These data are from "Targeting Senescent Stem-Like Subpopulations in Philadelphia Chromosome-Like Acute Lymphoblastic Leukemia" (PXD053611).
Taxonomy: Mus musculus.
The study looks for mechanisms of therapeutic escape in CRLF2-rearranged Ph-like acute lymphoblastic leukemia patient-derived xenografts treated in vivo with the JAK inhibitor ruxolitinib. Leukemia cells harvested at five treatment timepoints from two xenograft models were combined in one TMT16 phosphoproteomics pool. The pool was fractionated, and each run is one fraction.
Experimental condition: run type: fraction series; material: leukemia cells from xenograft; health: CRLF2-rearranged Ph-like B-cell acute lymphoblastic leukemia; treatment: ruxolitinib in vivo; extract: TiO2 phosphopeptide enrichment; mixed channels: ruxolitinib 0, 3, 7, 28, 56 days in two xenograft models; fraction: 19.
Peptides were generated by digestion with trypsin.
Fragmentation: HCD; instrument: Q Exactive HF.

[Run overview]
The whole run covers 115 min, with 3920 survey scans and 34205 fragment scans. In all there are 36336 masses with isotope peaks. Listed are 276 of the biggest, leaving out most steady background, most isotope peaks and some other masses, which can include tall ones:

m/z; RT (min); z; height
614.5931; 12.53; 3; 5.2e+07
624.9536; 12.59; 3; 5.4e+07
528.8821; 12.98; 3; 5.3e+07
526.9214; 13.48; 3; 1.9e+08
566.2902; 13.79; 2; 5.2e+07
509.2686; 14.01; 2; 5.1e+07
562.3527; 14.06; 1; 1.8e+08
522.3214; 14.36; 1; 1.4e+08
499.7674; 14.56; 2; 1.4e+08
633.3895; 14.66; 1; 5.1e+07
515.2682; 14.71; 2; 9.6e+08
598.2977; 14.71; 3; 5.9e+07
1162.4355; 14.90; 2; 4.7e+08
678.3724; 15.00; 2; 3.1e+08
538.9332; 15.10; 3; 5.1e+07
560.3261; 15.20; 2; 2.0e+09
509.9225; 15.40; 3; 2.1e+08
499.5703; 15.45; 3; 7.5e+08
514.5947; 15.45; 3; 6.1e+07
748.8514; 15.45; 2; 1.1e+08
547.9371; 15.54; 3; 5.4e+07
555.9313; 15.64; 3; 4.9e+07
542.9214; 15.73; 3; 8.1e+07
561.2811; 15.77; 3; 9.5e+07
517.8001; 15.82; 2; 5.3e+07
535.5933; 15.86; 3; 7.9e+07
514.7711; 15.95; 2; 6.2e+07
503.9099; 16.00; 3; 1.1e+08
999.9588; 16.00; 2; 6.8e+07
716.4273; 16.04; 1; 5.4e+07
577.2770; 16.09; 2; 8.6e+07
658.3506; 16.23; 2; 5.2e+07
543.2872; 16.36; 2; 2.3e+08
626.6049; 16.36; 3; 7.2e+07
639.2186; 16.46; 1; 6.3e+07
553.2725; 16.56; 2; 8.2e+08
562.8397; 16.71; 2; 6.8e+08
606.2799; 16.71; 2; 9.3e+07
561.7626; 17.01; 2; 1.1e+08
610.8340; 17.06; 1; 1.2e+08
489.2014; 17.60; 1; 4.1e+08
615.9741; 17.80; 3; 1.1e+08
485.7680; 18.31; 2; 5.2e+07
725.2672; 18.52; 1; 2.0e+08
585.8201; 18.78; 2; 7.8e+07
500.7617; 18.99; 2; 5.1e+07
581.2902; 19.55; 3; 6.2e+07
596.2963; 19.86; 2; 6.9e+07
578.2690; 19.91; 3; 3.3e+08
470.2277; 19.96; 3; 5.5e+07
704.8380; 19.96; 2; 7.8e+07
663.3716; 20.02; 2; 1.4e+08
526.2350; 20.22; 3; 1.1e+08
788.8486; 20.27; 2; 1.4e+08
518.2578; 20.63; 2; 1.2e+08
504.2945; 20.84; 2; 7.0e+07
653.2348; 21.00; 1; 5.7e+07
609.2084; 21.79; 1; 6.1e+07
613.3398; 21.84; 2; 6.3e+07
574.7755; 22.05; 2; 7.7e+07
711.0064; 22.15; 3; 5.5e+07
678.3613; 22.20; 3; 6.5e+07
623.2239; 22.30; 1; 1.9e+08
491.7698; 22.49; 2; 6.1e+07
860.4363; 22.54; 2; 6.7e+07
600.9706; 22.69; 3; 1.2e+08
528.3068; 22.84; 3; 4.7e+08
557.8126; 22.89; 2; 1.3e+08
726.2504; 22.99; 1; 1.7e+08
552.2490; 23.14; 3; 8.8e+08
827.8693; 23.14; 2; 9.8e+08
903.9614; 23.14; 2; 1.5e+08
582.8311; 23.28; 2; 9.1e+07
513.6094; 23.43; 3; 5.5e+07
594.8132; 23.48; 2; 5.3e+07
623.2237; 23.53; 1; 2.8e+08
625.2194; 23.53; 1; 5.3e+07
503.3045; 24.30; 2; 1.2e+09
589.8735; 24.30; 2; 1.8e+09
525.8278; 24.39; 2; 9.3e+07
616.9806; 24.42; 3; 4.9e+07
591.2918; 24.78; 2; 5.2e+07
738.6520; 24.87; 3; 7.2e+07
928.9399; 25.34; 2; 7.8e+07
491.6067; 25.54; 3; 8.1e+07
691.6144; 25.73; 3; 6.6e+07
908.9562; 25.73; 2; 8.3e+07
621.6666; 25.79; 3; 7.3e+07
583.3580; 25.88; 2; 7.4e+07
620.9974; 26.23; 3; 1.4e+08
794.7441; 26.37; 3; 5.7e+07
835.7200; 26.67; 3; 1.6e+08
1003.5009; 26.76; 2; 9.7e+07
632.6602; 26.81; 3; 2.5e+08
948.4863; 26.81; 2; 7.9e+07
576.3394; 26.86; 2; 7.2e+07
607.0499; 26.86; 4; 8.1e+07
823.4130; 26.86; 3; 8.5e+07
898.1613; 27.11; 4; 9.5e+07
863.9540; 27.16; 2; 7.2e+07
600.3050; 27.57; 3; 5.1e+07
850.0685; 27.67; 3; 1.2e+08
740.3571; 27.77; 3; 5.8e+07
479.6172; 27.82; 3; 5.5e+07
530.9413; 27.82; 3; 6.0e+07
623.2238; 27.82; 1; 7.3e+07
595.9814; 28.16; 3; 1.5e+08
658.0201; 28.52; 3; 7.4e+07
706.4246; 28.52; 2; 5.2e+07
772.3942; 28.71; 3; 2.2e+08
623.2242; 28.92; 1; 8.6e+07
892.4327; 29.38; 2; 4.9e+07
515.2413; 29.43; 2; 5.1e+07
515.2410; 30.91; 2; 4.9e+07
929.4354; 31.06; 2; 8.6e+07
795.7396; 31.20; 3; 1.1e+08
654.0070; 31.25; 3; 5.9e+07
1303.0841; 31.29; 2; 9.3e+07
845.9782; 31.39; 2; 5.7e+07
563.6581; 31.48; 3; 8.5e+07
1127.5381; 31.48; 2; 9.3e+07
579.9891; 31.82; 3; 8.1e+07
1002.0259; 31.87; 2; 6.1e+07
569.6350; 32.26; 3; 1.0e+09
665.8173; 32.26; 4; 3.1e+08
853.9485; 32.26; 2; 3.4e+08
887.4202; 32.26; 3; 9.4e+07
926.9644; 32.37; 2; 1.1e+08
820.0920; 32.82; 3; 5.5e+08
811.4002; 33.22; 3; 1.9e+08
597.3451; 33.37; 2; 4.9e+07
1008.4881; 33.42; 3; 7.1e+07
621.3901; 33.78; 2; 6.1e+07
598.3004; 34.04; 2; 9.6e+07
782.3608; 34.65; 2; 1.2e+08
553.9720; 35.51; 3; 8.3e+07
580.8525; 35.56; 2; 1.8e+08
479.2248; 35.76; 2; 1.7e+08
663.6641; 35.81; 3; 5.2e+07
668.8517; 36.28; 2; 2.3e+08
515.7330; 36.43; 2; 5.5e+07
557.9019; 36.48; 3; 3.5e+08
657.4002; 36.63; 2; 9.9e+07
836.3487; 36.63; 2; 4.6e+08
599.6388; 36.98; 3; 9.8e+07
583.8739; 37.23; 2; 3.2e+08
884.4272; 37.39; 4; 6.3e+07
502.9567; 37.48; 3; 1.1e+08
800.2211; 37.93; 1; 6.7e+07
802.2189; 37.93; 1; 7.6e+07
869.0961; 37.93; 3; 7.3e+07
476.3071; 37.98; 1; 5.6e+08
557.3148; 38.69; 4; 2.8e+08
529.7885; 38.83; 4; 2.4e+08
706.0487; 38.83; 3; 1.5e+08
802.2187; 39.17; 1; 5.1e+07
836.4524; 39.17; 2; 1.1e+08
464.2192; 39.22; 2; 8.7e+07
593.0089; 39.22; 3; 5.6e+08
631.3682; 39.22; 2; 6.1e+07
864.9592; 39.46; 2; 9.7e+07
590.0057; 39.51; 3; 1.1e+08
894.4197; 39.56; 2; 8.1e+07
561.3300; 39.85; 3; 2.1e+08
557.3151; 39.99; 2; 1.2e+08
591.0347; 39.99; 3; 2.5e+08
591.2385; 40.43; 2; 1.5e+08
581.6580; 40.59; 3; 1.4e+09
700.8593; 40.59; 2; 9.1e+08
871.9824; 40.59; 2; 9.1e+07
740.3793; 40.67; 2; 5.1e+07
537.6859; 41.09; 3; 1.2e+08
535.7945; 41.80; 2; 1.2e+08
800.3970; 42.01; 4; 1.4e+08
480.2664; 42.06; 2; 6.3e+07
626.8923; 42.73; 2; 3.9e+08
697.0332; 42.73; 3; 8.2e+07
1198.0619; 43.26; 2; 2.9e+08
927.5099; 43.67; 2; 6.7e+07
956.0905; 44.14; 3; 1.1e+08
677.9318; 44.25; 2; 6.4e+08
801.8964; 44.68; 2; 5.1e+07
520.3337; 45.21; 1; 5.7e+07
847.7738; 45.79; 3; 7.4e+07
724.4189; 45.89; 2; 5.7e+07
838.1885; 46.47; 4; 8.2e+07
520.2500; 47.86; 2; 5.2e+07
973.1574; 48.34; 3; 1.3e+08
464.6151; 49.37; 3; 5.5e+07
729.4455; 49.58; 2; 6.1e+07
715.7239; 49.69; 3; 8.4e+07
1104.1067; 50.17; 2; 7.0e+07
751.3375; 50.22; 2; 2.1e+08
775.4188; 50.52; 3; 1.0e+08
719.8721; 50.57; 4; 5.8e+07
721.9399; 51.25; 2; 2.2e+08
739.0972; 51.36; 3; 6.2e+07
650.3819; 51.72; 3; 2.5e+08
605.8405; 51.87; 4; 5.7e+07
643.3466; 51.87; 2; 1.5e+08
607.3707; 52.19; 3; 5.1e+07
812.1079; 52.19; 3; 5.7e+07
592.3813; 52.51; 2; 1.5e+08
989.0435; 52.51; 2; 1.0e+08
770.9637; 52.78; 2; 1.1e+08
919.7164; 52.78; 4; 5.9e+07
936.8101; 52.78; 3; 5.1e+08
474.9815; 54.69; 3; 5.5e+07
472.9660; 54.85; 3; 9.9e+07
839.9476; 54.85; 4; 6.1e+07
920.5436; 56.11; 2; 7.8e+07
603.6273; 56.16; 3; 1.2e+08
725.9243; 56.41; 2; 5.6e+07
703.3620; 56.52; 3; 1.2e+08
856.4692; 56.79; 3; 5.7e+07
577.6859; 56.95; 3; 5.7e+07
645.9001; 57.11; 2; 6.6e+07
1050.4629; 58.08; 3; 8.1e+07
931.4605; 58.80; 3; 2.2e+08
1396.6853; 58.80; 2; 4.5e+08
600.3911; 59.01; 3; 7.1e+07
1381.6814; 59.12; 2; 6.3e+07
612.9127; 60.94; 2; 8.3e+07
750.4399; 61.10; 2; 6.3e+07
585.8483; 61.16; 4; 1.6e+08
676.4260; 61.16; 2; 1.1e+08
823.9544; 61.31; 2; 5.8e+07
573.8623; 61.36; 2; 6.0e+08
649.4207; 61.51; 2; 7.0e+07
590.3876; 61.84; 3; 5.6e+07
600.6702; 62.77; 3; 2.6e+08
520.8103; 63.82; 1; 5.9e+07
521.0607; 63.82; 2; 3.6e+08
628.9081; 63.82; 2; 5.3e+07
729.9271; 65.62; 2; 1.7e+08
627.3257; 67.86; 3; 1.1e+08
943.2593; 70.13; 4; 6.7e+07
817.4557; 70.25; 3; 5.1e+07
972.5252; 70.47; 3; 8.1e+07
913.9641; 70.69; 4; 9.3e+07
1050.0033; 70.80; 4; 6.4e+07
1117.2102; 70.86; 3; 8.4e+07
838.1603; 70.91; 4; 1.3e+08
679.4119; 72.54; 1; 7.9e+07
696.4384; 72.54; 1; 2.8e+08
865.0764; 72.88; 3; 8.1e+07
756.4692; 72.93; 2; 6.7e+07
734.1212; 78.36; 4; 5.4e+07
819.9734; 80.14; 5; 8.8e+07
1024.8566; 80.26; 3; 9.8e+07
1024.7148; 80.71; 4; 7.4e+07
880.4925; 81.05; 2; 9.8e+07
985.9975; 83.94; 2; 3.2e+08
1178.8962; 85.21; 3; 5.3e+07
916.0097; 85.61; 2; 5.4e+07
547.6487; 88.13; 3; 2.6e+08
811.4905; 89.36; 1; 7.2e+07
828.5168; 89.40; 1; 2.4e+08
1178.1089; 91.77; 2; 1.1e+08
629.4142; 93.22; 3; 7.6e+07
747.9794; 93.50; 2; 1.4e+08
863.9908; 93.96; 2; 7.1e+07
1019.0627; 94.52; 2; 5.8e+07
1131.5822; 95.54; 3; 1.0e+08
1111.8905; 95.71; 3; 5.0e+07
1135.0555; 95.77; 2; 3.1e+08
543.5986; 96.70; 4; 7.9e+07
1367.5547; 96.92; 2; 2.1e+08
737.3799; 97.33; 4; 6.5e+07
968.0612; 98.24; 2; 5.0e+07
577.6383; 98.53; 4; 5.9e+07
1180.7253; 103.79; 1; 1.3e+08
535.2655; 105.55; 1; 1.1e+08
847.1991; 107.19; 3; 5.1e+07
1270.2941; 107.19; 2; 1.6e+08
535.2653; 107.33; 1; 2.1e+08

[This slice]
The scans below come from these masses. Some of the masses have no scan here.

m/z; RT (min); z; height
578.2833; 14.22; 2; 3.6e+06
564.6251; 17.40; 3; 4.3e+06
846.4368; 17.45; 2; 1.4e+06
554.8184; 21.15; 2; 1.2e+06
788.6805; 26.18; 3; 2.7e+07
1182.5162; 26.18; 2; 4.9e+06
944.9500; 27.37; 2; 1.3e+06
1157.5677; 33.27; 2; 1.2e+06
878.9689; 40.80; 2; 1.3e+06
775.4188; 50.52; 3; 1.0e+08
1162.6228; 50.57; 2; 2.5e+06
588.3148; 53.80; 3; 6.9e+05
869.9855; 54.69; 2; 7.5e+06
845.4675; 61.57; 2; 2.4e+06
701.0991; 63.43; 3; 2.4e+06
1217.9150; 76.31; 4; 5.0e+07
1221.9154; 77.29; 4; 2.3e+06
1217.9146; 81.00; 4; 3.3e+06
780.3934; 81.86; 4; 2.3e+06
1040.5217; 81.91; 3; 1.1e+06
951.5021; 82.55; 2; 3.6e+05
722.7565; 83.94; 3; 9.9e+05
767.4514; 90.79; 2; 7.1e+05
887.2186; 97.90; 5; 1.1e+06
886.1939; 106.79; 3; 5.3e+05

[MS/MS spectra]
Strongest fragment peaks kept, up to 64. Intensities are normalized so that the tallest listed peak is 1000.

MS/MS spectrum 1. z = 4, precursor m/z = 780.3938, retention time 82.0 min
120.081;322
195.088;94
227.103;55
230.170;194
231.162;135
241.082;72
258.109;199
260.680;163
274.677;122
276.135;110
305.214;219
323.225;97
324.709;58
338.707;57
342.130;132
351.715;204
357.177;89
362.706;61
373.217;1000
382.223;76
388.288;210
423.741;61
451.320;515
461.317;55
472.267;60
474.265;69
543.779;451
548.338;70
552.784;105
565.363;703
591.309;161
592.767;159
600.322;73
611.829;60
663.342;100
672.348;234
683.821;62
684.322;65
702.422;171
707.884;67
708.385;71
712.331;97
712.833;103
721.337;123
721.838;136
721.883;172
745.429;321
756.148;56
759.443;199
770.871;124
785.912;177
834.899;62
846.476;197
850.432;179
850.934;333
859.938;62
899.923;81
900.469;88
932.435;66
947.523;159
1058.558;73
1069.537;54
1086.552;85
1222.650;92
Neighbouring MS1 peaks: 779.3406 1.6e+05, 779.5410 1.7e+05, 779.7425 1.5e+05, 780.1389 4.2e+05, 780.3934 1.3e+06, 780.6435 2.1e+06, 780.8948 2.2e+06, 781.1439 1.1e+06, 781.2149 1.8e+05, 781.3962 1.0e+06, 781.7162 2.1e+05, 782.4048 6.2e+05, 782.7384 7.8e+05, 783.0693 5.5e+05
Call: [TMTpro]-RSQS[Phospho]PEDLSGVQEVFQTSGHNK[TMTpro] - very strong, 98%
Fragment assignments: 120.081 immonium F, 195.088 int GH, 227.103 int PE, 231.162 b1^2+, 258.109 int QE, 274.677 b2^2+, 276.135 int FQ, 305.214 whole tag, 338.707 b3^2+, 342.130 int PED, 351.715 y3^2+, 357.177 int VQE, 373.217 b4-H3PO4^2+, 423.741 y5^2+, 451.320 y1, 461.317 b1, 474.265 y6^2+, 543.779 b7-H3PO4^2+, 565.363 y2, 592.767 b7^2+, 600.322 b8-H3PO4^2+, 611.829 y8^2+, 672.348 b10-H3PO4^2+, 683.821 b9-H2O^2+, 684.322 b9-H2O^2+ M+1, 702.422 y3, 712.331 b10-H2O^2+, 712.833 b10-H2O^2+ M+1, 721.337 b10^2+, 721.838 b10^2+ M+1, 721.883 b11-H3PO4^2+, 745.429 b4-H3PO4, 759.443 y4, 770.871 b11^2+, 785.912 b12-H3PO4^2+, 834.899 b12^2+, 846.476 y5, 850.432 b13-H3PO4^2+, 850.934 b13-H3PO4^2+ M+1, 947.523 y6, 1058.558 y7-NH3, 1086.552 b7-H3PO4, 1222.650 y8

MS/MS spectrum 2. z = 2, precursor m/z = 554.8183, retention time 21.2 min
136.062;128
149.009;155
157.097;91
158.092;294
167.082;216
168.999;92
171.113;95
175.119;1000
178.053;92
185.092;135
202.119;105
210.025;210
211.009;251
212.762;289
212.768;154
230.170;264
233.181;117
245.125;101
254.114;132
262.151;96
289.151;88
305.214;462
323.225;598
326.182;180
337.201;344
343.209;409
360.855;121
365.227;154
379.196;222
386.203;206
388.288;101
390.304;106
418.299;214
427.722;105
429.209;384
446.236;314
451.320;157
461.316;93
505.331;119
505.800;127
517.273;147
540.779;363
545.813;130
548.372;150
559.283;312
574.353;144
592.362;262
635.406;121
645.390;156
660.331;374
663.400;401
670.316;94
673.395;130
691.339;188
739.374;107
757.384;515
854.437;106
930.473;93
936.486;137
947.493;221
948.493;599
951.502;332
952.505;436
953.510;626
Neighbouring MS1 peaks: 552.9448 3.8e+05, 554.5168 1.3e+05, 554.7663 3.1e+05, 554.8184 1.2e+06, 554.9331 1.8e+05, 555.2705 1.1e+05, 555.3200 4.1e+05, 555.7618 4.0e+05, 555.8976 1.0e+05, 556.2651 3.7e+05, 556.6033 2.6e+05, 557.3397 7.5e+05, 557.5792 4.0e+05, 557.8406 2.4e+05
Call: [TMTpro]-LSSAPSSR - very strong, 99%
Fragment assignments: 158.092 y1-NH3, 175.119 y1, 245.125 y2-NH3, 262.151 y2, 305.214 whole tag, 390.304 a1, 418.299 b1, 429.209 y4-NH3, 446.236 y4, 505.331 b2, 517.273 y5, 545.813 parent-H2O^2+, 574.353 b3-H2O, 592.362 b3, 635.406 a4, 645.390 b4-H2O, 663.400 b4, 691.339 y7

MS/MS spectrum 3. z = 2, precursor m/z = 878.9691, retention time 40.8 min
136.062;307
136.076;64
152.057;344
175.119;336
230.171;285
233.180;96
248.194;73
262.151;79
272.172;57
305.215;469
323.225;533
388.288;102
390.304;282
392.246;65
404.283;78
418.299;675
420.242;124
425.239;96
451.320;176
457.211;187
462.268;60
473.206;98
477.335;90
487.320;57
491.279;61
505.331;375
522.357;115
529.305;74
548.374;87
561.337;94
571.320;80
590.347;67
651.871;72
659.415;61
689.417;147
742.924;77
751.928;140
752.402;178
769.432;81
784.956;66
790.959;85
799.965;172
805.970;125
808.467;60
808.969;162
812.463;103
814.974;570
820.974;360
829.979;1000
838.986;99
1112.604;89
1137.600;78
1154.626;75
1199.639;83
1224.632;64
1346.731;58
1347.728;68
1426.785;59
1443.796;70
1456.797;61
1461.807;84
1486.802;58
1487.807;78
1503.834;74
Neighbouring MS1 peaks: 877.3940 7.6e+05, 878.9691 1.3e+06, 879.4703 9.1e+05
Call: [TMTpro]-LSPSPS[Phospho]SRVTVSR - weak, 45% or [TMTpro]-LSPSPSS[Phospho]RVTVSR - weak, 45%
The doubt is over which residue is modified.
Fragment assignments for the leading candidate: 175.119 y1, 262.151 y2, 305.215 whole tag, 390.304 a1, 418.299 b1, 462.268 y4, 477.335 a2, 487.320 b2-H2O, 505.331 b2, 561.337 y5, 689.417 b4, 742.924 b12-H3PO4^2+, 829.979 parent-H3PO4^2+, 1154.626 y11-H3PO4

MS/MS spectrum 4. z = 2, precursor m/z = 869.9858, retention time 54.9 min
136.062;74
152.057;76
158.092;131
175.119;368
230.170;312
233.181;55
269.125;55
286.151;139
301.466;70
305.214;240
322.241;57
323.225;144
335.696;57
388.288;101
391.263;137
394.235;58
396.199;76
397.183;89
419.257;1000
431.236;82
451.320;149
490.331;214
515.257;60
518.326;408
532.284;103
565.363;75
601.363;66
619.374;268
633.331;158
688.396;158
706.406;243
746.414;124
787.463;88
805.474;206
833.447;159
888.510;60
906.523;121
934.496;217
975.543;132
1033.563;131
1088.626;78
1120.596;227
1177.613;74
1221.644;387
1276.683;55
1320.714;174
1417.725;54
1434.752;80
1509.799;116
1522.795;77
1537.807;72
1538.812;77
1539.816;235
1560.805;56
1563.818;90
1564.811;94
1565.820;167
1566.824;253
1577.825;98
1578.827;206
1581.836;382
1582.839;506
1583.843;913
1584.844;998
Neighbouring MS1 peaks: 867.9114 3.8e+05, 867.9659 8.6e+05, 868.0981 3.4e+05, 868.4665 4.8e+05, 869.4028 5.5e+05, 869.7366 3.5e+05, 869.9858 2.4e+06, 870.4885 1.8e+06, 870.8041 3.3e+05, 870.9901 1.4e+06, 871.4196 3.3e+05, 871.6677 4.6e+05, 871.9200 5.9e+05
Call: [TMTpro]-NVTSVTSLTTQQR - very strong, 99%
Fragment assignments: 158.092 y1-NH3, 175.119 y1, 286.151 y2-NH3, 305.214 whole tag, 391.263 a1, 419.257 b1, 431.236 y3, 490.331 a2, 515.257 y4-NH3, 518.326 b2, 532.284 y4, 601.363 b3-H2O, 619.374 b3, 633.331 y5, 688.396 b4-H2O, 706.406 b4, 746.414 y6, 787.463 b5-H2O, 805.474 b5, 833.447 y7, 888.510 b6-H2O, 906.523 b6, 934.496 y8, 975.543 b7-H2O, 1033.563 y9, 1088.626 b8-H2O, 1120.596 y10, 1221.644 y11, 1320.714 y12

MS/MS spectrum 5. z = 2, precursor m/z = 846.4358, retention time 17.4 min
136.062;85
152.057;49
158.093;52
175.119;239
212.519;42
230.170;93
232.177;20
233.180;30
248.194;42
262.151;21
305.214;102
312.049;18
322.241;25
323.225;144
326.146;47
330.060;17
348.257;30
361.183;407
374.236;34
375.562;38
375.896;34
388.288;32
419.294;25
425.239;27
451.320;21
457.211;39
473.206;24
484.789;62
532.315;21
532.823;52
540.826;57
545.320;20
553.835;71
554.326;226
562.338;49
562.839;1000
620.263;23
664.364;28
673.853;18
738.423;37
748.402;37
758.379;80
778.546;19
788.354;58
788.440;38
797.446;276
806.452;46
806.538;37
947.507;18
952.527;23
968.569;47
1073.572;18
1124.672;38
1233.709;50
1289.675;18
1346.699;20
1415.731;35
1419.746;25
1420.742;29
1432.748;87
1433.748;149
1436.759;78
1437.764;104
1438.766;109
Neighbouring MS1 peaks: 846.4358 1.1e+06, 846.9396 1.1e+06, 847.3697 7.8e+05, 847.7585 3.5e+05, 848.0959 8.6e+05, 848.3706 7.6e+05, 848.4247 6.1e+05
Call: [TMTpro]-S[Phospho]K[TMTpro]PAGSDGER - strong, 90%
Fragment assignments: 158.093 y1-NH3, 175.119 y1, 305.214 whole tag, 361.183 y3, 620.263 y6, 788.354 y8, 797.446 parent-H3PO4^2+, 806.538 b2-H3PO4, 1233.709 b7-H3PO4, 1419.746 b9-H3PO4, 1420.742 b9-H3PO4 M+1

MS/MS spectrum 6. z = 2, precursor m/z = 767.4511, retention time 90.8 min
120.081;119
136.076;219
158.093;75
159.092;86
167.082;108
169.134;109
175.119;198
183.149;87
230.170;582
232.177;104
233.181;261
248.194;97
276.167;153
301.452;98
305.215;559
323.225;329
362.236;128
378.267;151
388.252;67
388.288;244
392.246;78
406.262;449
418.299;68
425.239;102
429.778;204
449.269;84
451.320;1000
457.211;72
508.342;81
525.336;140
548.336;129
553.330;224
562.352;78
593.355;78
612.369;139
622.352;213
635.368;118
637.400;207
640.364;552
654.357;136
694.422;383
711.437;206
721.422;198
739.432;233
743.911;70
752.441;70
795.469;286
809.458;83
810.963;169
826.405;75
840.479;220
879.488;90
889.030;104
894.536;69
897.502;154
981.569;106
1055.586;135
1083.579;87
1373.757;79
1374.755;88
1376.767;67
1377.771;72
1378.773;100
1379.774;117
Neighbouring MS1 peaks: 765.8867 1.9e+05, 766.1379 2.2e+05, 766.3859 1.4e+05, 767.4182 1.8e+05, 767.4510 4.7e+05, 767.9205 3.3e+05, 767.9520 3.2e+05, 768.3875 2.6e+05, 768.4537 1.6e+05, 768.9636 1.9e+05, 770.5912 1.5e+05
Call: [TMTpro]-TFSVTGWK[TMTpro] - very strong, 99%
Fragment assignments: 120.081 immonium F, 159.092 immonium W, 305.215 whole tag, 378.267 a1, 406.262 b1, 451.320 y1, 525.336 a2, 553.330 b2, 612.369 a3, 622.352 b3-H2O, 637.400 y2, 640.364 b3, 694.422 y3, 711.437 a4, 721.422 b4-H2O, 739.432 b4, 795.469 y4, 840.479 b5, 879.488 b6-H2O, 894.536 y5, 897.502 b6, 981.569 y6, 1055.586 a7, 1083.579 b7

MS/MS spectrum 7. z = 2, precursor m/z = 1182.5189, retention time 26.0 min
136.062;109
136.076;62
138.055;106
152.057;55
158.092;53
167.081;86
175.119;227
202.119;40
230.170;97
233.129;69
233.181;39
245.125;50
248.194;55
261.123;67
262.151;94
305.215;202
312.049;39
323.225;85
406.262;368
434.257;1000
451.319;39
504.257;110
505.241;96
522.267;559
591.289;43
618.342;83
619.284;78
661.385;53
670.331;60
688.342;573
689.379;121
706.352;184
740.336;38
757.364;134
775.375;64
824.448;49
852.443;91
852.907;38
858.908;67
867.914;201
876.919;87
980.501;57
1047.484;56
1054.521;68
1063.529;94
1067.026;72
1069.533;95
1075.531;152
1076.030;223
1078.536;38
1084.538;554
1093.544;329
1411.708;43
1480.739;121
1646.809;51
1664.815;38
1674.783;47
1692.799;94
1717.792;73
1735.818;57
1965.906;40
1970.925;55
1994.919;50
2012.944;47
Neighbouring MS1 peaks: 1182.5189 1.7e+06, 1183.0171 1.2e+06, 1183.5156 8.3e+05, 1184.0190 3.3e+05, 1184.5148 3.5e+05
Call: [TMTpro]-EPSAYQSSTRS[Phospho]PS[Phospho]PYSR - strong, 85%
Fragment assignments: 136.076 immonium Y, 158.092 y1-NH3, 175.119 y1, 233.129 int PY-CO, 245.125 y2-NH3, 261.123 int PY, 262.151 y2, 305.215 whole tag, 406.262 a1, 434.257 b1, 504.257 y4-H2O, 505.241 y4-NH3, 522.267 y4, 591.289 y5-H3PO4, 618.342 b3, 661.385 a4, 688.342 y6-H3PO4, 689.379 b4, 824.448 a5, 852.443 b5, 980.501 b6, 1411.708 b10, 1480.739 b11-H3PO4

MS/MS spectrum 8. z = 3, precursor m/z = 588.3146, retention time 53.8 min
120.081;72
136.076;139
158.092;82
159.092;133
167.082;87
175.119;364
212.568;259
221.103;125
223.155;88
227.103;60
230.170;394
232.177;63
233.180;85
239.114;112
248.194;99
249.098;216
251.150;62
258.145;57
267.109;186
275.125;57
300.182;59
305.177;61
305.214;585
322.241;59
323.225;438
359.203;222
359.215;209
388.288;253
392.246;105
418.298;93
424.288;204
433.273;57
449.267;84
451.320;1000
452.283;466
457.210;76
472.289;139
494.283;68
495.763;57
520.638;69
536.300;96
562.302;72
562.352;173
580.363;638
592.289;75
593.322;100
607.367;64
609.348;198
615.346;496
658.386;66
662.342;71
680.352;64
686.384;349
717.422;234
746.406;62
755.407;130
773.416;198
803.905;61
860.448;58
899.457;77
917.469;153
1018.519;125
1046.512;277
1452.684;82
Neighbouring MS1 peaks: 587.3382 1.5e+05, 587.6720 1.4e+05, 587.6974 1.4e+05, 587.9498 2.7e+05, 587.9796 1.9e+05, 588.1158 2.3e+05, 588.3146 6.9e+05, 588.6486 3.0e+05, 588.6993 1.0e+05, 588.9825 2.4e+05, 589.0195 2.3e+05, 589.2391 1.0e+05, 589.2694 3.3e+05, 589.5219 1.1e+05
Call: [TMTpro]-FYASSGEHEK[TMTpro] - very strong, 99%
Fragment assignments: 120.081 immonium F, 136.076 immonium Y, 239.114 int EH-CO, 249.098 int EH-H2O, 267.109 int EH, 305.214 whole tag, 359.215 y3^2+, 424.288 a1, 451.320 y1, 452.283 b1, 495.763 y6^2+, 562.352 y2-H2O, 580.363 y2, 592.289 b8^2+, 615.346 b2, 658.386 a3, 686.384 b3, 717.422 y3, 755.407 b4-H2O, 773.416 b4, 860.448 b5, 899.457 b6-H2O, 917.469 b6, 1018.519 a7, 1046.512 b7

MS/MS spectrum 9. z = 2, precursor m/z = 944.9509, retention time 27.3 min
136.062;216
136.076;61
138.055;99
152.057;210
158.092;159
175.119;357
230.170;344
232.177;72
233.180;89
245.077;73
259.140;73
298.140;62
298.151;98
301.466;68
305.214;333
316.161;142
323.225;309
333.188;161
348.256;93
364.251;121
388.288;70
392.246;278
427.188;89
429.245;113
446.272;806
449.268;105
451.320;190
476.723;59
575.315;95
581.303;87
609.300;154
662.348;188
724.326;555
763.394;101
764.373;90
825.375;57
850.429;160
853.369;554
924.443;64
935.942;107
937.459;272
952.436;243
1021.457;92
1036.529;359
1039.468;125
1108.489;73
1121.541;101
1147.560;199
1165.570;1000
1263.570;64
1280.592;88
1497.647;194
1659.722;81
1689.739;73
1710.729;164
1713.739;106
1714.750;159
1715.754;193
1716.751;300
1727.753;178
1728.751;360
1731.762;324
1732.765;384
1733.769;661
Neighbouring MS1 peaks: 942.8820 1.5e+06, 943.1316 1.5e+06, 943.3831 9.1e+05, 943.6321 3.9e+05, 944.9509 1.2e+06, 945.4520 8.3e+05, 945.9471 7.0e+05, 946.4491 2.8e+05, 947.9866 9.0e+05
Call: [TMTpro]-SGC[Carbamidomethyl]DEVSSTSELGTR - very strong, 99%
Fragment assignments: 158.092 y1-NH3, 175.119 y1, 245.077 int DE, 259.140 y2-NH3, 305.214 whole tag, 316.161 y3-NH3, 333.188 y3, 364.251 a1, 392.246 b1, 429.245 y4-NH3, 446.272 y4, 449.268 b2, 575.315 y5, 581.303 a3, 609.300 b3, 662.348 y6, 724.326 b4, 763.394 y7, 825.375 a5, 850.429 y8, 853.369 b5, 924.443 a6, 935.942 parent-H2O^2+, 937.459 y9, 952.436 b6, 1021.457 b7-H2O, 1036.529 y10, 1039.468 b7, 1108.489 b8-H2O, 1147.560 y11-H2O, 1165.570 y11, 1263.570 y12-NH3, 1280.592 y12, 1497.647 y14

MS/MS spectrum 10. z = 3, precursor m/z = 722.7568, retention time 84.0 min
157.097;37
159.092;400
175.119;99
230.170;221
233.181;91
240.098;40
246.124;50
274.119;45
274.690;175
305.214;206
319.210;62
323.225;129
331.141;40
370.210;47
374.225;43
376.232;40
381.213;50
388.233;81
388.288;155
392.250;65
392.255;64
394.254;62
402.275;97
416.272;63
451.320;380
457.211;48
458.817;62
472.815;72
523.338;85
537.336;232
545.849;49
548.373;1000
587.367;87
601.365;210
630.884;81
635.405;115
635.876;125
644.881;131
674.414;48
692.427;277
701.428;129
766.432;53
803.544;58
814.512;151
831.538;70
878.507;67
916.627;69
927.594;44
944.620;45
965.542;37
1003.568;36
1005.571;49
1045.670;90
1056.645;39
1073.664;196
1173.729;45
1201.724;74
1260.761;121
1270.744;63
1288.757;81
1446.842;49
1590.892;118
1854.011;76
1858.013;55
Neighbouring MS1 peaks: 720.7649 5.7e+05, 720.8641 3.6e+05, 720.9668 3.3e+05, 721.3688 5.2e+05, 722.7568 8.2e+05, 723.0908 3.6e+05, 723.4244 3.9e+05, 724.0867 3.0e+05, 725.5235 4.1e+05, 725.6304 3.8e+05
Call: [TMTpro]-GRTVIIEQSWGSPK[TMTpro] - very strong, 99%
Fragment assignments: 159.092 immonium W, 246.124 int SW-CO, 274.119 int SW, 274.690 y2^2+, 305.214 whole tag, 331.141 int SWG, 416.272 b5^2+, 451.320 y1, 472.815 b6^2+, 537.336 b7^2+, 548.373 y2, 601.365 b8^2+, 635.405 y3, 635.876 b9-H2O^2+, 644.881 b9^2+, 674.414 y4-H2O, 692.427 y4, 701.428 b4-NH3, 766.432 b11^2+, 803.544 a5, 814.512 b5-NH3, 831.538 b5, 878.507 y5, 916.627 a6, 927.594 b6-NH3, 944.620 b6, 965.542 y6, 1045.670 a7, 1056.645 b7-NH3, 1073.664 b7, 1173.729 a8, 1201.724 b8, 1260.761 a9, 1270.744 b9-H2O, 1288.757 b9

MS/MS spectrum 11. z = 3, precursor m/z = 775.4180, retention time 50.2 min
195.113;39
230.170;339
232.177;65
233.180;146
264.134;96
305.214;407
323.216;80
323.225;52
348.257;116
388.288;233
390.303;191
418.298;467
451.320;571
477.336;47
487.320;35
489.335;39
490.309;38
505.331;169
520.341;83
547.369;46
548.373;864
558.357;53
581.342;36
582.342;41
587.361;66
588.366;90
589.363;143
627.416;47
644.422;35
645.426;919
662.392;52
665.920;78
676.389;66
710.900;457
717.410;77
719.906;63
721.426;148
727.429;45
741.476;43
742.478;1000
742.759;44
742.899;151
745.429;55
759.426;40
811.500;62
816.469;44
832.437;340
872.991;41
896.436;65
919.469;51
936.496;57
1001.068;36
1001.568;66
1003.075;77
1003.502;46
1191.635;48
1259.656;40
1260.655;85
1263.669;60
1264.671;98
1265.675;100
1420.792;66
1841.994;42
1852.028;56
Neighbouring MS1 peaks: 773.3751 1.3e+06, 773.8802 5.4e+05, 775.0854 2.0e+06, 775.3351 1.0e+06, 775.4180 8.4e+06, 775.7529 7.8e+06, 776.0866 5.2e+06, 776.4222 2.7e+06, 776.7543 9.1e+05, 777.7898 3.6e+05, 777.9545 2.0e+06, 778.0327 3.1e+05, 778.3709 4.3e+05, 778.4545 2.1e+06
Call: [TMTpro]-LSM[Oxidation]EDSK[TMTpro]S[Phospho]PPPK[TMTpro] - strong, 90% or [TMTpro]-LSM[Oxidation]EDS[Phospho]K[TMTpro]SPPPK[TMTpro] - very weak, 5%
The doubt is over which residue is modified.
Fragment assignments for the leading candidate: 195.113 int PP, 305.214 whole tag, 323.216 y3^2+, 390.303 a1, 418.298 b1, 451.320 y1, 477.336 a2, 487.320 b2-H2O, 505.331 b2, 520.341 int SK[TMTpro], 548.373 y2, 588.366 b3-CH4SO, 627.416 y3-H2O, 645.426 y3, 662.392 y6-H2O^2+, 665.920 y7-H3PO4^2+, 717.410 b4-CH4SO, 742.478 y4, 742.759 parent-H3PO4^3+, 742.899 b8-H3PO4^2+, 811.500 y5-H3PO4, 832.437 b5-CH4SO, 896.436 b5, 919.469 b6-CH4SO

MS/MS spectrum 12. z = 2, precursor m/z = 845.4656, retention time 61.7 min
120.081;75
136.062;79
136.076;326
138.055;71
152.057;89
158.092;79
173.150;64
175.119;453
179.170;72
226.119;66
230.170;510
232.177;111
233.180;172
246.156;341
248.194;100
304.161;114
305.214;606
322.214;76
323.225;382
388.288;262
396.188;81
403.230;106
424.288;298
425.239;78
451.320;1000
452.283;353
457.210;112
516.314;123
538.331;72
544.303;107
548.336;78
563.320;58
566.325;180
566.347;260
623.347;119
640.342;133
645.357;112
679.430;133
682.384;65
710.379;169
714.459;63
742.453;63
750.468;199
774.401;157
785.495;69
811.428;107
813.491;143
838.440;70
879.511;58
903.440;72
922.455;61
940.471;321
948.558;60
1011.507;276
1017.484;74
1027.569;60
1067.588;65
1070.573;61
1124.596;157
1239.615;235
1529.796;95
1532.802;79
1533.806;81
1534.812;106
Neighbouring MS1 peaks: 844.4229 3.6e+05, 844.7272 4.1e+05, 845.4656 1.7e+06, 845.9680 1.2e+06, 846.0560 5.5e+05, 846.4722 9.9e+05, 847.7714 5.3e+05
Call: [TMTpro]-FNGSTEALDK[TMTpro] - strong, 90%
Fragment assignments: 120.081 immonium F, 305.214 whole tag, 424.288 a1, 451.320 y1, 452.283 b1, 538.331 a2, 548.336 y2-H2O, 566.325 b2, 566.347 y2, 623.347 b3, 679.430 y3, 682.384 a4, 710.379 b4, 750.468 y4, 811.428 b5, 879.511 y5, 922.455 b6-H2O, 940.471 b6, 1011.507 b7, 1067.588 y7, 1124.596 b8, 1239.615 b9

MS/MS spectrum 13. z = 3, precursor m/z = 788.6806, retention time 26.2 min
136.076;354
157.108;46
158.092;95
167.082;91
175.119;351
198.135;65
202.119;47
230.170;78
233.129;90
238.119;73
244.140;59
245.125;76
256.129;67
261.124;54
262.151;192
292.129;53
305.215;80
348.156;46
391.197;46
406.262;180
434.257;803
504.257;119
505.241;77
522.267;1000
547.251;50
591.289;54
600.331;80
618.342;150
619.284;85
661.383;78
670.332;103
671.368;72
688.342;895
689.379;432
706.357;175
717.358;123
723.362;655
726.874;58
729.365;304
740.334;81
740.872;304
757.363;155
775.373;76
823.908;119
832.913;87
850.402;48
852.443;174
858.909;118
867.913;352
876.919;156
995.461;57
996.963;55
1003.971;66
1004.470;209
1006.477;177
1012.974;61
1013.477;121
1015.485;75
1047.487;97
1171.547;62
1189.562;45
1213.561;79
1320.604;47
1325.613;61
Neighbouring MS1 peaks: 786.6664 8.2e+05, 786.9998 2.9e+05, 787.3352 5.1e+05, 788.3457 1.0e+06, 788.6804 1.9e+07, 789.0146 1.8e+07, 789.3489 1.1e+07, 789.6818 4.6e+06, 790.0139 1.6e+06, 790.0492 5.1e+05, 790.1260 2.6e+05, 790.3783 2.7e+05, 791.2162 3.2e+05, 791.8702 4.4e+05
The same neutral mass as scan 7, at another charge and at about the same time. Recurring here: that scan's b1, b3, b4, b5, y1, y2 and y4.
Call: [TMTpro]-EPSAYQSSTRS[Phospho]PS[Phospho]PYSR - moderate, 65% or [TMTpro]-EPSAYQS[Phospho]STRSPS[Phospho]PYSR - very weak, 10% or [TMTpro]-EPSAYQSS[Phospho]TRSPS[Phospho]PYSR - very weak, 10% or [TMTpro]-EPSAYQSST[Phospho]RSPS[Phospho]PYSR - very weak, 5%
The doubt is over which residue is modified.
Fragment assignments for the leading candidate: 136.076 immonium Y, 157.108 y1-H2O, 158.092 y1-NH3, 175.119 y1, 233.129 int PY-CO, 238.119 int PSA-H2O, 244.140 y2-H2O, 245.125 y2-NH3, 256.129 int PSA, 261.124 int PY, 262.151 y2, 292.129 int YQ, 305.215 whole tag, 348.156 int PYS, 406.262 a1, 434.257 b1, 504.257 y4-H2O, 505.241 y4-NH3, 522.267 y4, 547.251 int PSAYQ, 591.289 y5-H3PO4, 600.331 b3-H2O, 618.342 b3, 661.383 a4, 671.368 b4-H2O, 688.342 y6-H3PO4, 689.379 b4, 706.357 b10^2+, 740.872 b11-H3PO4^2+, 852.443 b5

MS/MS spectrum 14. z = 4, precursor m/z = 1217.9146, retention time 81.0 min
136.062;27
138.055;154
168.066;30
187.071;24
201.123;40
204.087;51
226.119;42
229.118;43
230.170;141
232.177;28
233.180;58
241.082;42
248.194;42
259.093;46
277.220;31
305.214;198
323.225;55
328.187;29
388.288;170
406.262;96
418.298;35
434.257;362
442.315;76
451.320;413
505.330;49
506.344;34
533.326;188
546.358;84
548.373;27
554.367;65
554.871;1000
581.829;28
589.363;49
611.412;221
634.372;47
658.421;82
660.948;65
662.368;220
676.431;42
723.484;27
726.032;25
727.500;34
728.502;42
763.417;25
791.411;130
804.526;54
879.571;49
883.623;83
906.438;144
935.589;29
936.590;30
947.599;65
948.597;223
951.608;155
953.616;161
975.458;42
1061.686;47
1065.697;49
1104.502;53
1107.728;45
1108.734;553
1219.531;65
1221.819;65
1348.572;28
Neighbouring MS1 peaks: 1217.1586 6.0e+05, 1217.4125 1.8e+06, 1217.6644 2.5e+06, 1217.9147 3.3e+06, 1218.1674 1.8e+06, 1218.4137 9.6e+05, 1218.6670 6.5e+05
Call: [TMTpro]-LTDPGLS[Phospho]SLSALSSQVAN[Deamidated]LPNTVQHMLLSDALTPQK[TMTpro]K[TMTpro] - very weak, 15% or [TMTpro]-LTDPGLS[Phospho]SLSALSSQVANLPN[Deamidated]TVQHMLLSDALTPQK[TMTpro]K[TMTpro] - very weak, 10% or [TMTpro]-LTDPGLSSLSALSSQVANLPNTVQHMLLSDALT[Phospho]PQK[TMTpro]K[TMTpro] as its M+1 isotope - very weak, 10%
Fragment assignments for the leading candidate: 305.214 whole tag, 418.298 b1, 442.315 y2^2+, 451.320 y1, 506.344 y3^2+, 546.358 y4-NH3^2+, 554.871 y4^2+, 634.372 b3, 658.421 int PQK[TMTpro], 883.623 y2, 1108.734 y4

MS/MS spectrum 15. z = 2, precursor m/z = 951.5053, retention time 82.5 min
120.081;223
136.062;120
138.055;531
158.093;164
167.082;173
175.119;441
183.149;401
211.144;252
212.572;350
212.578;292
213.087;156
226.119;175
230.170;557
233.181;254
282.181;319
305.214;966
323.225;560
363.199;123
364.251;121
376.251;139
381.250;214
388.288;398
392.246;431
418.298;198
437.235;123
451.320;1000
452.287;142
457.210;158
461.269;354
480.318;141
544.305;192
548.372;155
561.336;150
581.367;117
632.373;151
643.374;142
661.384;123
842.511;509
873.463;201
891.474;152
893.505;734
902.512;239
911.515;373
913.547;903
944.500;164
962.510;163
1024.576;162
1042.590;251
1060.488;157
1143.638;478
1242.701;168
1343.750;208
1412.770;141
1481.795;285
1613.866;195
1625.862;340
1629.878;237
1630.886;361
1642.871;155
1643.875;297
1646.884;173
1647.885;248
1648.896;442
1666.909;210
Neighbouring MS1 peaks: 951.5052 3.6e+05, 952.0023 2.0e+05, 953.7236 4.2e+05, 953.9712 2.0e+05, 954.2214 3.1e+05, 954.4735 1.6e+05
Call: [TMTpro]-SS[Phospho]TVTEAPIAVVTSR - strong, 85%
Fragment assignments: 158.093 y1-NH3, 175.119 y1, 282.181 int API, 305.214 whole tag, 363.199 y3, 364.251 a1, 381.250 int PIAV, 392.246 b1, 461.269 b2-H3PO4, 480.318 int PIAVV, 544.305 y5-NH3, 561.336 y5, 581.367 int PIAVVT, 632.373 y6, 661.384 b4-H3PO4, 842.511 y8, 891.474 b6-H3PO4, 902.512 parent-H3PO4^2+, 913.547 y9, 962.510 b7-H3PO4, 1024.576 y10-H2O, 1042.590 y10, 1060.488 b7, 1143.638 y11, 1242.701 y12, 1343.750 y13, 1412.770 y14-H3PO4

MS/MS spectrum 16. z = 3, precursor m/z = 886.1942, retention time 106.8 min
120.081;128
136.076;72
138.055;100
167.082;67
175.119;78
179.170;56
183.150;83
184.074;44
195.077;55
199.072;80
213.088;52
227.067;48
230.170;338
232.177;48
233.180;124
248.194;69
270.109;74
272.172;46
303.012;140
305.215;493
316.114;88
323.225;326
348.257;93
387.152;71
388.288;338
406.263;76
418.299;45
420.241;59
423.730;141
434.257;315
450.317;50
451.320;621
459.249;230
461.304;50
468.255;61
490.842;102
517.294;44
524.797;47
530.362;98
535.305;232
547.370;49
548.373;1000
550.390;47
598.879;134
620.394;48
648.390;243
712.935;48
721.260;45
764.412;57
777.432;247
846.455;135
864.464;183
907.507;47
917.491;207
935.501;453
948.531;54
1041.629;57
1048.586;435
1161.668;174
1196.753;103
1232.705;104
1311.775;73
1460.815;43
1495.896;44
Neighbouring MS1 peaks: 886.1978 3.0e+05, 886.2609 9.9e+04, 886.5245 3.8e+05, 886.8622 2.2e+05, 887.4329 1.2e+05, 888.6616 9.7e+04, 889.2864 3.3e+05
Call: [TMTpro]-ETLESALIALDSEK[TMTpro]PK[TMTpro] - very strong, 99%
Fragment assignments: 305.215 whole tag, 406.263 a1, 434.257 b1, 451.320 y1, 490.842 y3^2+, 517.294 b2-H2O, 530.362 y2-H2O, 535.305 b2, 548.373 y2, 598.879 y5^2+, 620.394 a3, 648.390 b3, 712.935 y7^2+, 764.412 int DSEK[TMTpro], 777.432 b4, 846.455 b5-H2O, 864.464 b5, 907.507 a6, 917.491 b6-H2O, 935.501 b6, 1048.586 b7, 1161.668 b8, 1196.753 y5, 1232.705 b9, 1311.775 y6, 1460.815 b11, 1495.896 y8

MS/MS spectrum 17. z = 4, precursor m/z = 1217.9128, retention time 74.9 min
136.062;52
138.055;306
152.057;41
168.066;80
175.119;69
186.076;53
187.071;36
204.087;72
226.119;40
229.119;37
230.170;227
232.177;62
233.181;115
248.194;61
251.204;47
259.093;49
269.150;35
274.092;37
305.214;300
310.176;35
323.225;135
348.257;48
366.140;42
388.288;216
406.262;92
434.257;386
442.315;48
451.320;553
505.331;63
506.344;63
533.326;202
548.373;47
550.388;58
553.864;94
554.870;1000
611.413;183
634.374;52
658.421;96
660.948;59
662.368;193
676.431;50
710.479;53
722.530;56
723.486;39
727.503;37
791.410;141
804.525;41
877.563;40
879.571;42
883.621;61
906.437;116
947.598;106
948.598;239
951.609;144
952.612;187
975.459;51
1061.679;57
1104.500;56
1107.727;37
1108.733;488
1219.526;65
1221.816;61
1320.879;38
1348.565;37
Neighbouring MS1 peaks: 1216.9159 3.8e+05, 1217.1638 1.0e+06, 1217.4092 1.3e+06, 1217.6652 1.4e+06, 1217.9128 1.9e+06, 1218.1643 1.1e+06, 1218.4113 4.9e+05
Call: [TMTpro]-LTDPGLSSLSALSSQVAN[Deamidated]LPNTVQHMLLSDALT[Phospho]PQK[TMTpro]K[TMTpro] - very weak, 20% or [TMTpro]-LTDPGLSSLSALSSQVANLPN[Deamidated]TVQHMLLSDALT[Phospho]PQK[TMTpro]K[TMTpro] - very weak, 20% or [TMTpro]-LTDPGLSSLSALSSQVANLPNTVQ[Deamidated]HMLLSDALT[Phospho]PQK[TMTpro]K[TMTpro] - very weak, 5%
Fragment assignments for the leading candidate: 305.214 whole tag, 366.140 int ALT[Phospho], 442.315 y2^2+, 451.320 y1, 506.344 y3^2+, 554.870 y4^2+, 634.374 b3, 658.421 int PQK[TMTpro], 883.621 y2, 1108.733 y4

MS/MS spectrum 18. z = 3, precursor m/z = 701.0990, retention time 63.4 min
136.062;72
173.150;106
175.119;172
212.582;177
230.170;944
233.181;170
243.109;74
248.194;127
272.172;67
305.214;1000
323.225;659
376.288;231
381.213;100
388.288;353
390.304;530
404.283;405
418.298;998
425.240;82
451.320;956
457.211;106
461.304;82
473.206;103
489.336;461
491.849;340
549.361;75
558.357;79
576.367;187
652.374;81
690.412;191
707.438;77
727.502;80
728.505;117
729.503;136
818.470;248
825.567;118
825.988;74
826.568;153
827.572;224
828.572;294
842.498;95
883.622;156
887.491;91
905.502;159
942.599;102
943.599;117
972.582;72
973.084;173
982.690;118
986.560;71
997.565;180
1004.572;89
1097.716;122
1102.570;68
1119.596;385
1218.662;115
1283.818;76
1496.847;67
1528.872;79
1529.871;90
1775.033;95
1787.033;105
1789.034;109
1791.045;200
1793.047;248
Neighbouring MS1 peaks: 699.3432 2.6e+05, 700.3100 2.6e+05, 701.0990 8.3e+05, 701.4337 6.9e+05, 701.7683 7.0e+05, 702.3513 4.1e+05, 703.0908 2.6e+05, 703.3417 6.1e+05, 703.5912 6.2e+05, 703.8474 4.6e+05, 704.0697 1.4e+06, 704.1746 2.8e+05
Call: [TMTpro]-IASNQSVDVK[TMTpro]K[TMTpro] - very strong, 99%
Fragment assignments: 243.109 int NQ, 305.214 whole tag, 390.304 a1, 418.298 b1, 451.320 y1, 489.336 b2, 491.849 y3^2+, 549.361 y4^2+, 558.357 b3-H2O, 576.367 b3, 690.412 b4, 818.470 b5, 825.988 b10^2+, 842.498 y10^2+, 883.622 y2, 887.491 b6-H2O, 905.502 b6, 982.690 y3, 986.560 b7-H2O, 1004.572 b7, 1097.716 y4, 1102.570 b8-NH3, 1119.596 b8, 1218.662 b9, 1283.818 y6

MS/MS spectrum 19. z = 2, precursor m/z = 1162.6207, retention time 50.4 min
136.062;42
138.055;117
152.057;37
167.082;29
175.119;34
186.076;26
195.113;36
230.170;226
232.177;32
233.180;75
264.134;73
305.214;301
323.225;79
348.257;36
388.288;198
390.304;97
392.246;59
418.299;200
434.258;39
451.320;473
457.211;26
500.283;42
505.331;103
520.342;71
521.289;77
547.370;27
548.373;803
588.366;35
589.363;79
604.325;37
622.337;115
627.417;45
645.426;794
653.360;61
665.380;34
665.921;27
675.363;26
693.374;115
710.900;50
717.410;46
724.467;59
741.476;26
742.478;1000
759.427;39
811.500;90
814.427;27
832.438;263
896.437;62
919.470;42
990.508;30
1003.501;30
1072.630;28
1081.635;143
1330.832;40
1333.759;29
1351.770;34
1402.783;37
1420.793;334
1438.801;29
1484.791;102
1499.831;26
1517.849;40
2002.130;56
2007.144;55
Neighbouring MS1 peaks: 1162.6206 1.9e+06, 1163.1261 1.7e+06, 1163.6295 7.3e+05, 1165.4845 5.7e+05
The same neutral mass as scan 11, at another charge and at about the same time. The peaks in common include scan 11's b1, b2, b5, y1, y2, y3 and y4.
Call: [TMTpro]-LSM[Oxidation]EDSK[TMTpro]S[Phospho]PPPK[TMTpro] - strong, 95%
Fragment assignments: 195.113 int PP, 305.214 whole tag, 390.304 a1, 418.299 b1, 451.320 y1, 505.331 b2, 520.342 int SK[TMTpro], 548.373 y2, 588.366 b3-CH4SO, 627.417 y3-H2O, 645.426 y3, 665.921 y7-H3PO4^2+, 717.410 b4-CH4SO, 724.467 y4-H2O, 742.478 y4, 811.500 y5-H3PO4, 832.438 b5-CH4SO, 896.437 b5, 919.470 b6-CH4SO, 1330.832 y7-H3PO4, 1351.770 b7-CH4SO, 1484.791 b8-H3PO4

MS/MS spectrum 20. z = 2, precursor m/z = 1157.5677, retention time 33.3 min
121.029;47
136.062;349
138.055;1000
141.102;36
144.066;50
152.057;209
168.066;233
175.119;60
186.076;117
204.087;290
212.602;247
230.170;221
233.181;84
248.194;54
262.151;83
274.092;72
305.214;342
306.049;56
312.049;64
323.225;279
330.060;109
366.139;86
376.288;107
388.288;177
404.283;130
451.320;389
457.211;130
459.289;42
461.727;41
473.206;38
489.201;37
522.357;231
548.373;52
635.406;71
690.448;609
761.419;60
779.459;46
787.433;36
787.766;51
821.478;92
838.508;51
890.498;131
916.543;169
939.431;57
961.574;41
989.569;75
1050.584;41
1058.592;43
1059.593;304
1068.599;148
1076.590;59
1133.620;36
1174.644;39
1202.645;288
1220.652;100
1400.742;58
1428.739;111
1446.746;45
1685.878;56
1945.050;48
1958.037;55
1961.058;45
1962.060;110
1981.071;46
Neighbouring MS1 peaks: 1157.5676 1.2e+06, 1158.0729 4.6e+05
Call: [TMTpro]-VSSSRS[Phospho]VSGS[Phospho]PEPAAK[TMTpro] - weak, 60% or [TMTpro]-VSSSRSVS[Phospho]GS[Phospho]PEPAAK[TMTpro] - very weak, 30%
The doubt is over which residue is modified.
Fragment assignments for the leading candidate: 305.214 whole tag, 376.288 a1, 404.283 b1, 451.320 y1, 522.357 y2, 690.448 y4, 821.478 b5, 890.498 b6-H3PO4, 916.543 y6, 989.569 b7-H3PO4, 1133.620 b9-H3PO4

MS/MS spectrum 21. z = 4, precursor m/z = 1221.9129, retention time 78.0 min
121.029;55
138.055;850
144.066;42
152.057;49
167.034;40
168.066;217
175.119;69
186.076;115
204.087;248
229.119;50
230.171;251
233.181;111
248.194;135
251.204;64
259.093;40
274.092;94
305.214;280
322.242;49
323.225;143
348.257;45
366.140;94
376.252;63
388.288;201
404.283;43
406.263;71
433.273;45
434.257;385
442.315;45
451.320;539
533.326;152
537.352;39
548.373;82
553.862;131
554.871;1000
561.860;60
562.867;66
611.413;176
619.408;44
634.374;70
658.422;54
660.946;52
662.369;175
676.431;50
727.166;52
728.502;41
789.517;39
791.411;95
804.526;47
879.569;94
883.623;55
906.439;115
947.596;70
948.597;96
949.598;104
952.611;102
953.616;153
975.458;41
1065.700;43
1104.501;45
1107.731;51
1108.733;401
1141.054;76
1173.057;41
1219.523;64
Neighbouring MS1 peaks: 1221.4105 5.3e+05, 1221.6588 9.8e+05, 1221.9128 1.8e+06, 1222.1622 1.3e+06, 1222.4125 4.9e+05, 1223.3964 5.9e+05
Call: [TMTpro]-LTDPGLSSLSALSSQVAN[Deamidated]LPNTVQHM[Oxidation]LLSDALT[Phospho]PQK[TMTpro]K[TMTpro] - very weak, 10% or [TMTpro]-LTDPGLSSLSALSSQVANLPN[Deamidated]TVQHM[Oxidation]LLSDALT[Phospho]PQK[TMTpro]K[TMTpro] - very weak, 10% or [TMTpro]-LTDPGLS[Phospho]SLSALSSQVANLPNTVQHM[Oxidation]LLSDALTPQK[TMTpro]K[TMTpro] as its M+1 isotope - very weak, 10% or [TMTpro]-LTDP[Oxidation]GLSSLSALSSQVANLPNTVQHMLLSDALT[Phospho]PQK[TMTpro]K[TMTpro] as its M+1 isotope - very weak, 5%
Fragment assignments for the leading candidate: 305.214 whole tag, 442.315 y2^2+, 451.320 y1, 554.871 y4^2+, 634.374 b3, 658.422 int PQK[TMTpro], 883.623 y2, 1108.733 y4

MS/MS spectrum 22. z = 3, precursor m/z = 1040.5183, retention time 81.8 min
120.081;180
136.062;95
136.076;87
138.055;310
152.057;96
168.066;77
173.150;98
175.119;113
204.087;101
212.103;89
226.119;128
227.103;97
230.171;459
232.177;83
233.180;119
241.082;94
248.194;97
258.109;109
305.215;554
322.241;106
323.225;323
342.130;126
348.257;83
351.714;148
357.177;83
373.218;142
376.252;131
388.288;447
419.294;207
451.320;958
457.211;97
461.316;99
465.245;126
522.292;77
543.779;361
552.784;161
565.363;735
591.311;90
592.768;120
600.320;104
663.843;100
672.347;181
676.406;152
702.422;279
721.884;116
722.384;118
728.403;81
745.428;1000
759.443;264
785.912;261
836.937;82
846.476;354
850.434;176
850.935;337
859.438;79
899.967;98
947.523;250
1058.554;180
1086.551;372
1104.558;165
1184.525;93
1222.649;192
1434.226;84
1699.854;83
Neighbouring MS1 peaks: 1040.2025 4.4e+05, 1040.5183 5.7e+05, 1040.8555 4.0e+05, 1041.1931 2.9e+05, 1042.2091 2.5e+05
Call: [TMTpro]-RSQS[Phospho]PEDLSGVQEVFQTSGHNK[TMTpro] as its M+1 isotope - very strong, 98%
Fragment assignments: 120.081 immonium F, 227.103 int PE, 258.109 int QE, 305.215 whole tag, 342.130 int PED, 351.714 y3^2+, 357.177 int VQE, 373.218 b4-H3PO4^2+, 451.320 y1, 461.316 b1, 543.779 b7-H3PO4^2+, 565.363 y2, 592.768 b7^2+, 600.320 b8-H3PO4^2+, 672.347 b10-H3PO4^2+, 676.406 b3, 702.422 y3, 721.884 b11-H3PO4^2+, 722.384 b11-H3PO4^2+ M+1, 745.428 b4-H3PO4, 759.443 y4, 785.912 b12-H3PO4^2+, 846.476 y5, 850.434 b13-H3PO4^2+, 850.935 b13-H3PO4^2+ M+1, 859.438 y13-NH3^2+, 899.967 b14-H3PO4^2+, 947.523 y6, 1058.554 y7-NH3, 1086.551 b7-H3PO4, 1184.525 b7, 1222.649 y8, 1699.854 b13-H3PO4

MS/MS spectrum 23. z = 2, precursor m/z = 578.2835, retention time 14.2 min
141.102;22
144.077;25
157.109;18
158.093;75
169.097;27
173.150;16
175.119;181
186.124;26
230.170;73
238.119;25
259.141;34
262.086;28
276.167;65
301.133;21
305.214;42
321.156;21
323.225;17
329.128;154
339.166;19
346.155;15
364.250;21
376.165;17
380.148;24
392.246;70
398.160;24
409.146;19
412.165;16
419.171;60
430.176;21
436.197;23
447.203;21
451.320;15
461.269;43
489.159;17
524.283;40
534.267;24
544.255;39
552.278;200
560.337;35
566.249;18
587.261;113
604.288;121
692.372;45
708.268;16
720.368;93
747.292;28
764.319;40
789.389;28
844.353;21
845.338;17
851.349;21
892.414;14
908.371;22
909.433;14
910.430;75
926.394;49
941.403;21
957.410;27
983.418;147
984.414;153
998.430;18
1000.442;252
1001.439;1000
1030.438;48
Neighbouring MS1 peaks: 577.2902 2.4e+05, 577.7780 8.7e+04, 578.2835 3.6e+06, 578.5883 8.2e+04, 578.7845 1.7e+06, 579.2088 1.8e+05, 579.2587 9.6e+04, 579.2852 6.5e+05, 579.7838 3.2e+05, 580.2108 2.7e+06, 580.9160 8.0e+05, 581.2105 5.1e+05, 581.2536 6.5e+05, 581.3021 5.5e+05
Call: [TMTpro]-SC[Carbamidomethyl]PAC[Carbamidomethyl]TR - very strong, 99%
Fragment assignments: 157.109 y1-H2O, 158.093 y1-NH3, 175.119 y1, 259.141 y2-NH3, 276.167 y2, 305.214 whole tag, 329.128 int C[Carbamidomethyl]PA, 364.250 a1, 392.246 b1, 419.171 y3-NH3, 430.176 int PAC[Carbamidomethyl]T, 436.197 y3, 489.159 int C[Carbamidomethyl]PAC[Carbamidomethyl], 524.283 a2, 534.267 b2-H2O, 552.278 b2, 587.261 y5-NH3, 604.288 y5, 692.372 a4, 720.368 b4, 747.292 y6-NH3, 764.319 y6

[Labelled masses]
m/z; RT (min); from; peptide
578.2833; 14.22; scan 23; [TMTpro]-SC[Carbamidomethyl]PAC[Carbamidomethyl]TR
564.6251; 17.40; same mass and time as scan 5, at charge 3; [TMTpro]-S[Phospho]K[TMTpro]PAGSDGER
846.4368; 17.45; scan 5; [TMTpro]-S[Phospho]K[TMTpro]PAGSDGER
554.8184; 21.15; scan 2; [TMTpro]-LSSAPSSR
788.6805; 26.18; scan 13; [TMTpro]-EPSAYQSSTRS[Phospho]PS[Phospho]PYSR (site uncertain)
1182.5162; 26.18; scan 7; [TMTpro]-EPSAYQSSTRS[Phospho]PS[Phospho]PYSR
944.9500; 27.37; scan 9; [TMTpro]-SGC[Carbamidomethyl]DEVSSTSELGTR
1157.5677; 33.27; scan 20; [TMTpro]-VSSSRS[Phospho]VSGS[Phospho]PEPAAK[TMTpro] (site uncertain)
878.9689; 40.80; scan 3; [TMTpro]-LSPSPS[Phospho]SRVTVSR (site uncertain)
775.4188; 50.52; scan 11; [TMTpro]-LSM[Oxidation]EDSK[TMTpro]S[Phospho]PPPK[TMTpro] (site uncertain)
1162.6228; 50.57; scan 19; [TMTpro]-LSM[Oxidation]EDSK[TMTpro]S[Phospho]PPPK[TMTpro]
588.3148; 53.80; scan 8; [TMTpro]-FYASSGEHEK[TMTpro]
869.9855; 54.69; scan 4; [TMTpro]-NVTSVTSLTTQQR
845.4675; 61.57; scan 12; [TMTpro]-FNGSTEALDK[TMTpro]
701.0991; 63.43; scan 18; [TMTpro]-IASNQSVDVK[TMTpro]K[TMTpro]
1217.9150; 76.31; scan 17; [TMTpro]-LTDPGLSSLSALSSQVAN[Deamidated]LPNTVQHMLLSDALT[Phospho]PQK[TMTpro]K[TMTpro] (only a guess)
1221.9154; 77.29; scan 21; [TMTpro]-LTDPGLSSLSALSSQVAN[Deamidated]LPNTVQHM[Oxidation]LLSDALT[Phospho]PQK[TMTpro]K[TMTpro] (only a guess)
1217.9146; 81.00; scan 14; [TMTpro]-LTDPGLS[Phospho]SLSALSSQVAN[Deamidated]LPNTVQHMLLSDALTPQK[TMTpro]K[TMTpro] (only a guess)
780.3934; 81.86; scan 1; [TMTpro]-RSQS[Phospho]PEDLSGVQEVFQTSGHNK[TMTpro]
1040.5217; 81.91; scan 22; [TMTpro]-RSQS[Phospho]PEDLSGVQEVFQTSGHNK[TMTpro] as its M+1 isotope
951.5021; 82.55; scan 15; [TMTpro]-SS[Phospho]TVTEAPIAVVTSR
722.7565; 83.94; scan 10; [TMTpro]-GRTVIIEQSWGSPK[TMTpro]
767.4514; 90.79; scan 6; [TMTpro]-TFSVTGWK[TMTpro]
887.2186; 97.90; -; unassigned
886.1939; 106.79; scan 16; [TMTpro]-ETLESALIALDSEK[TMTpro]PK[TMTpro]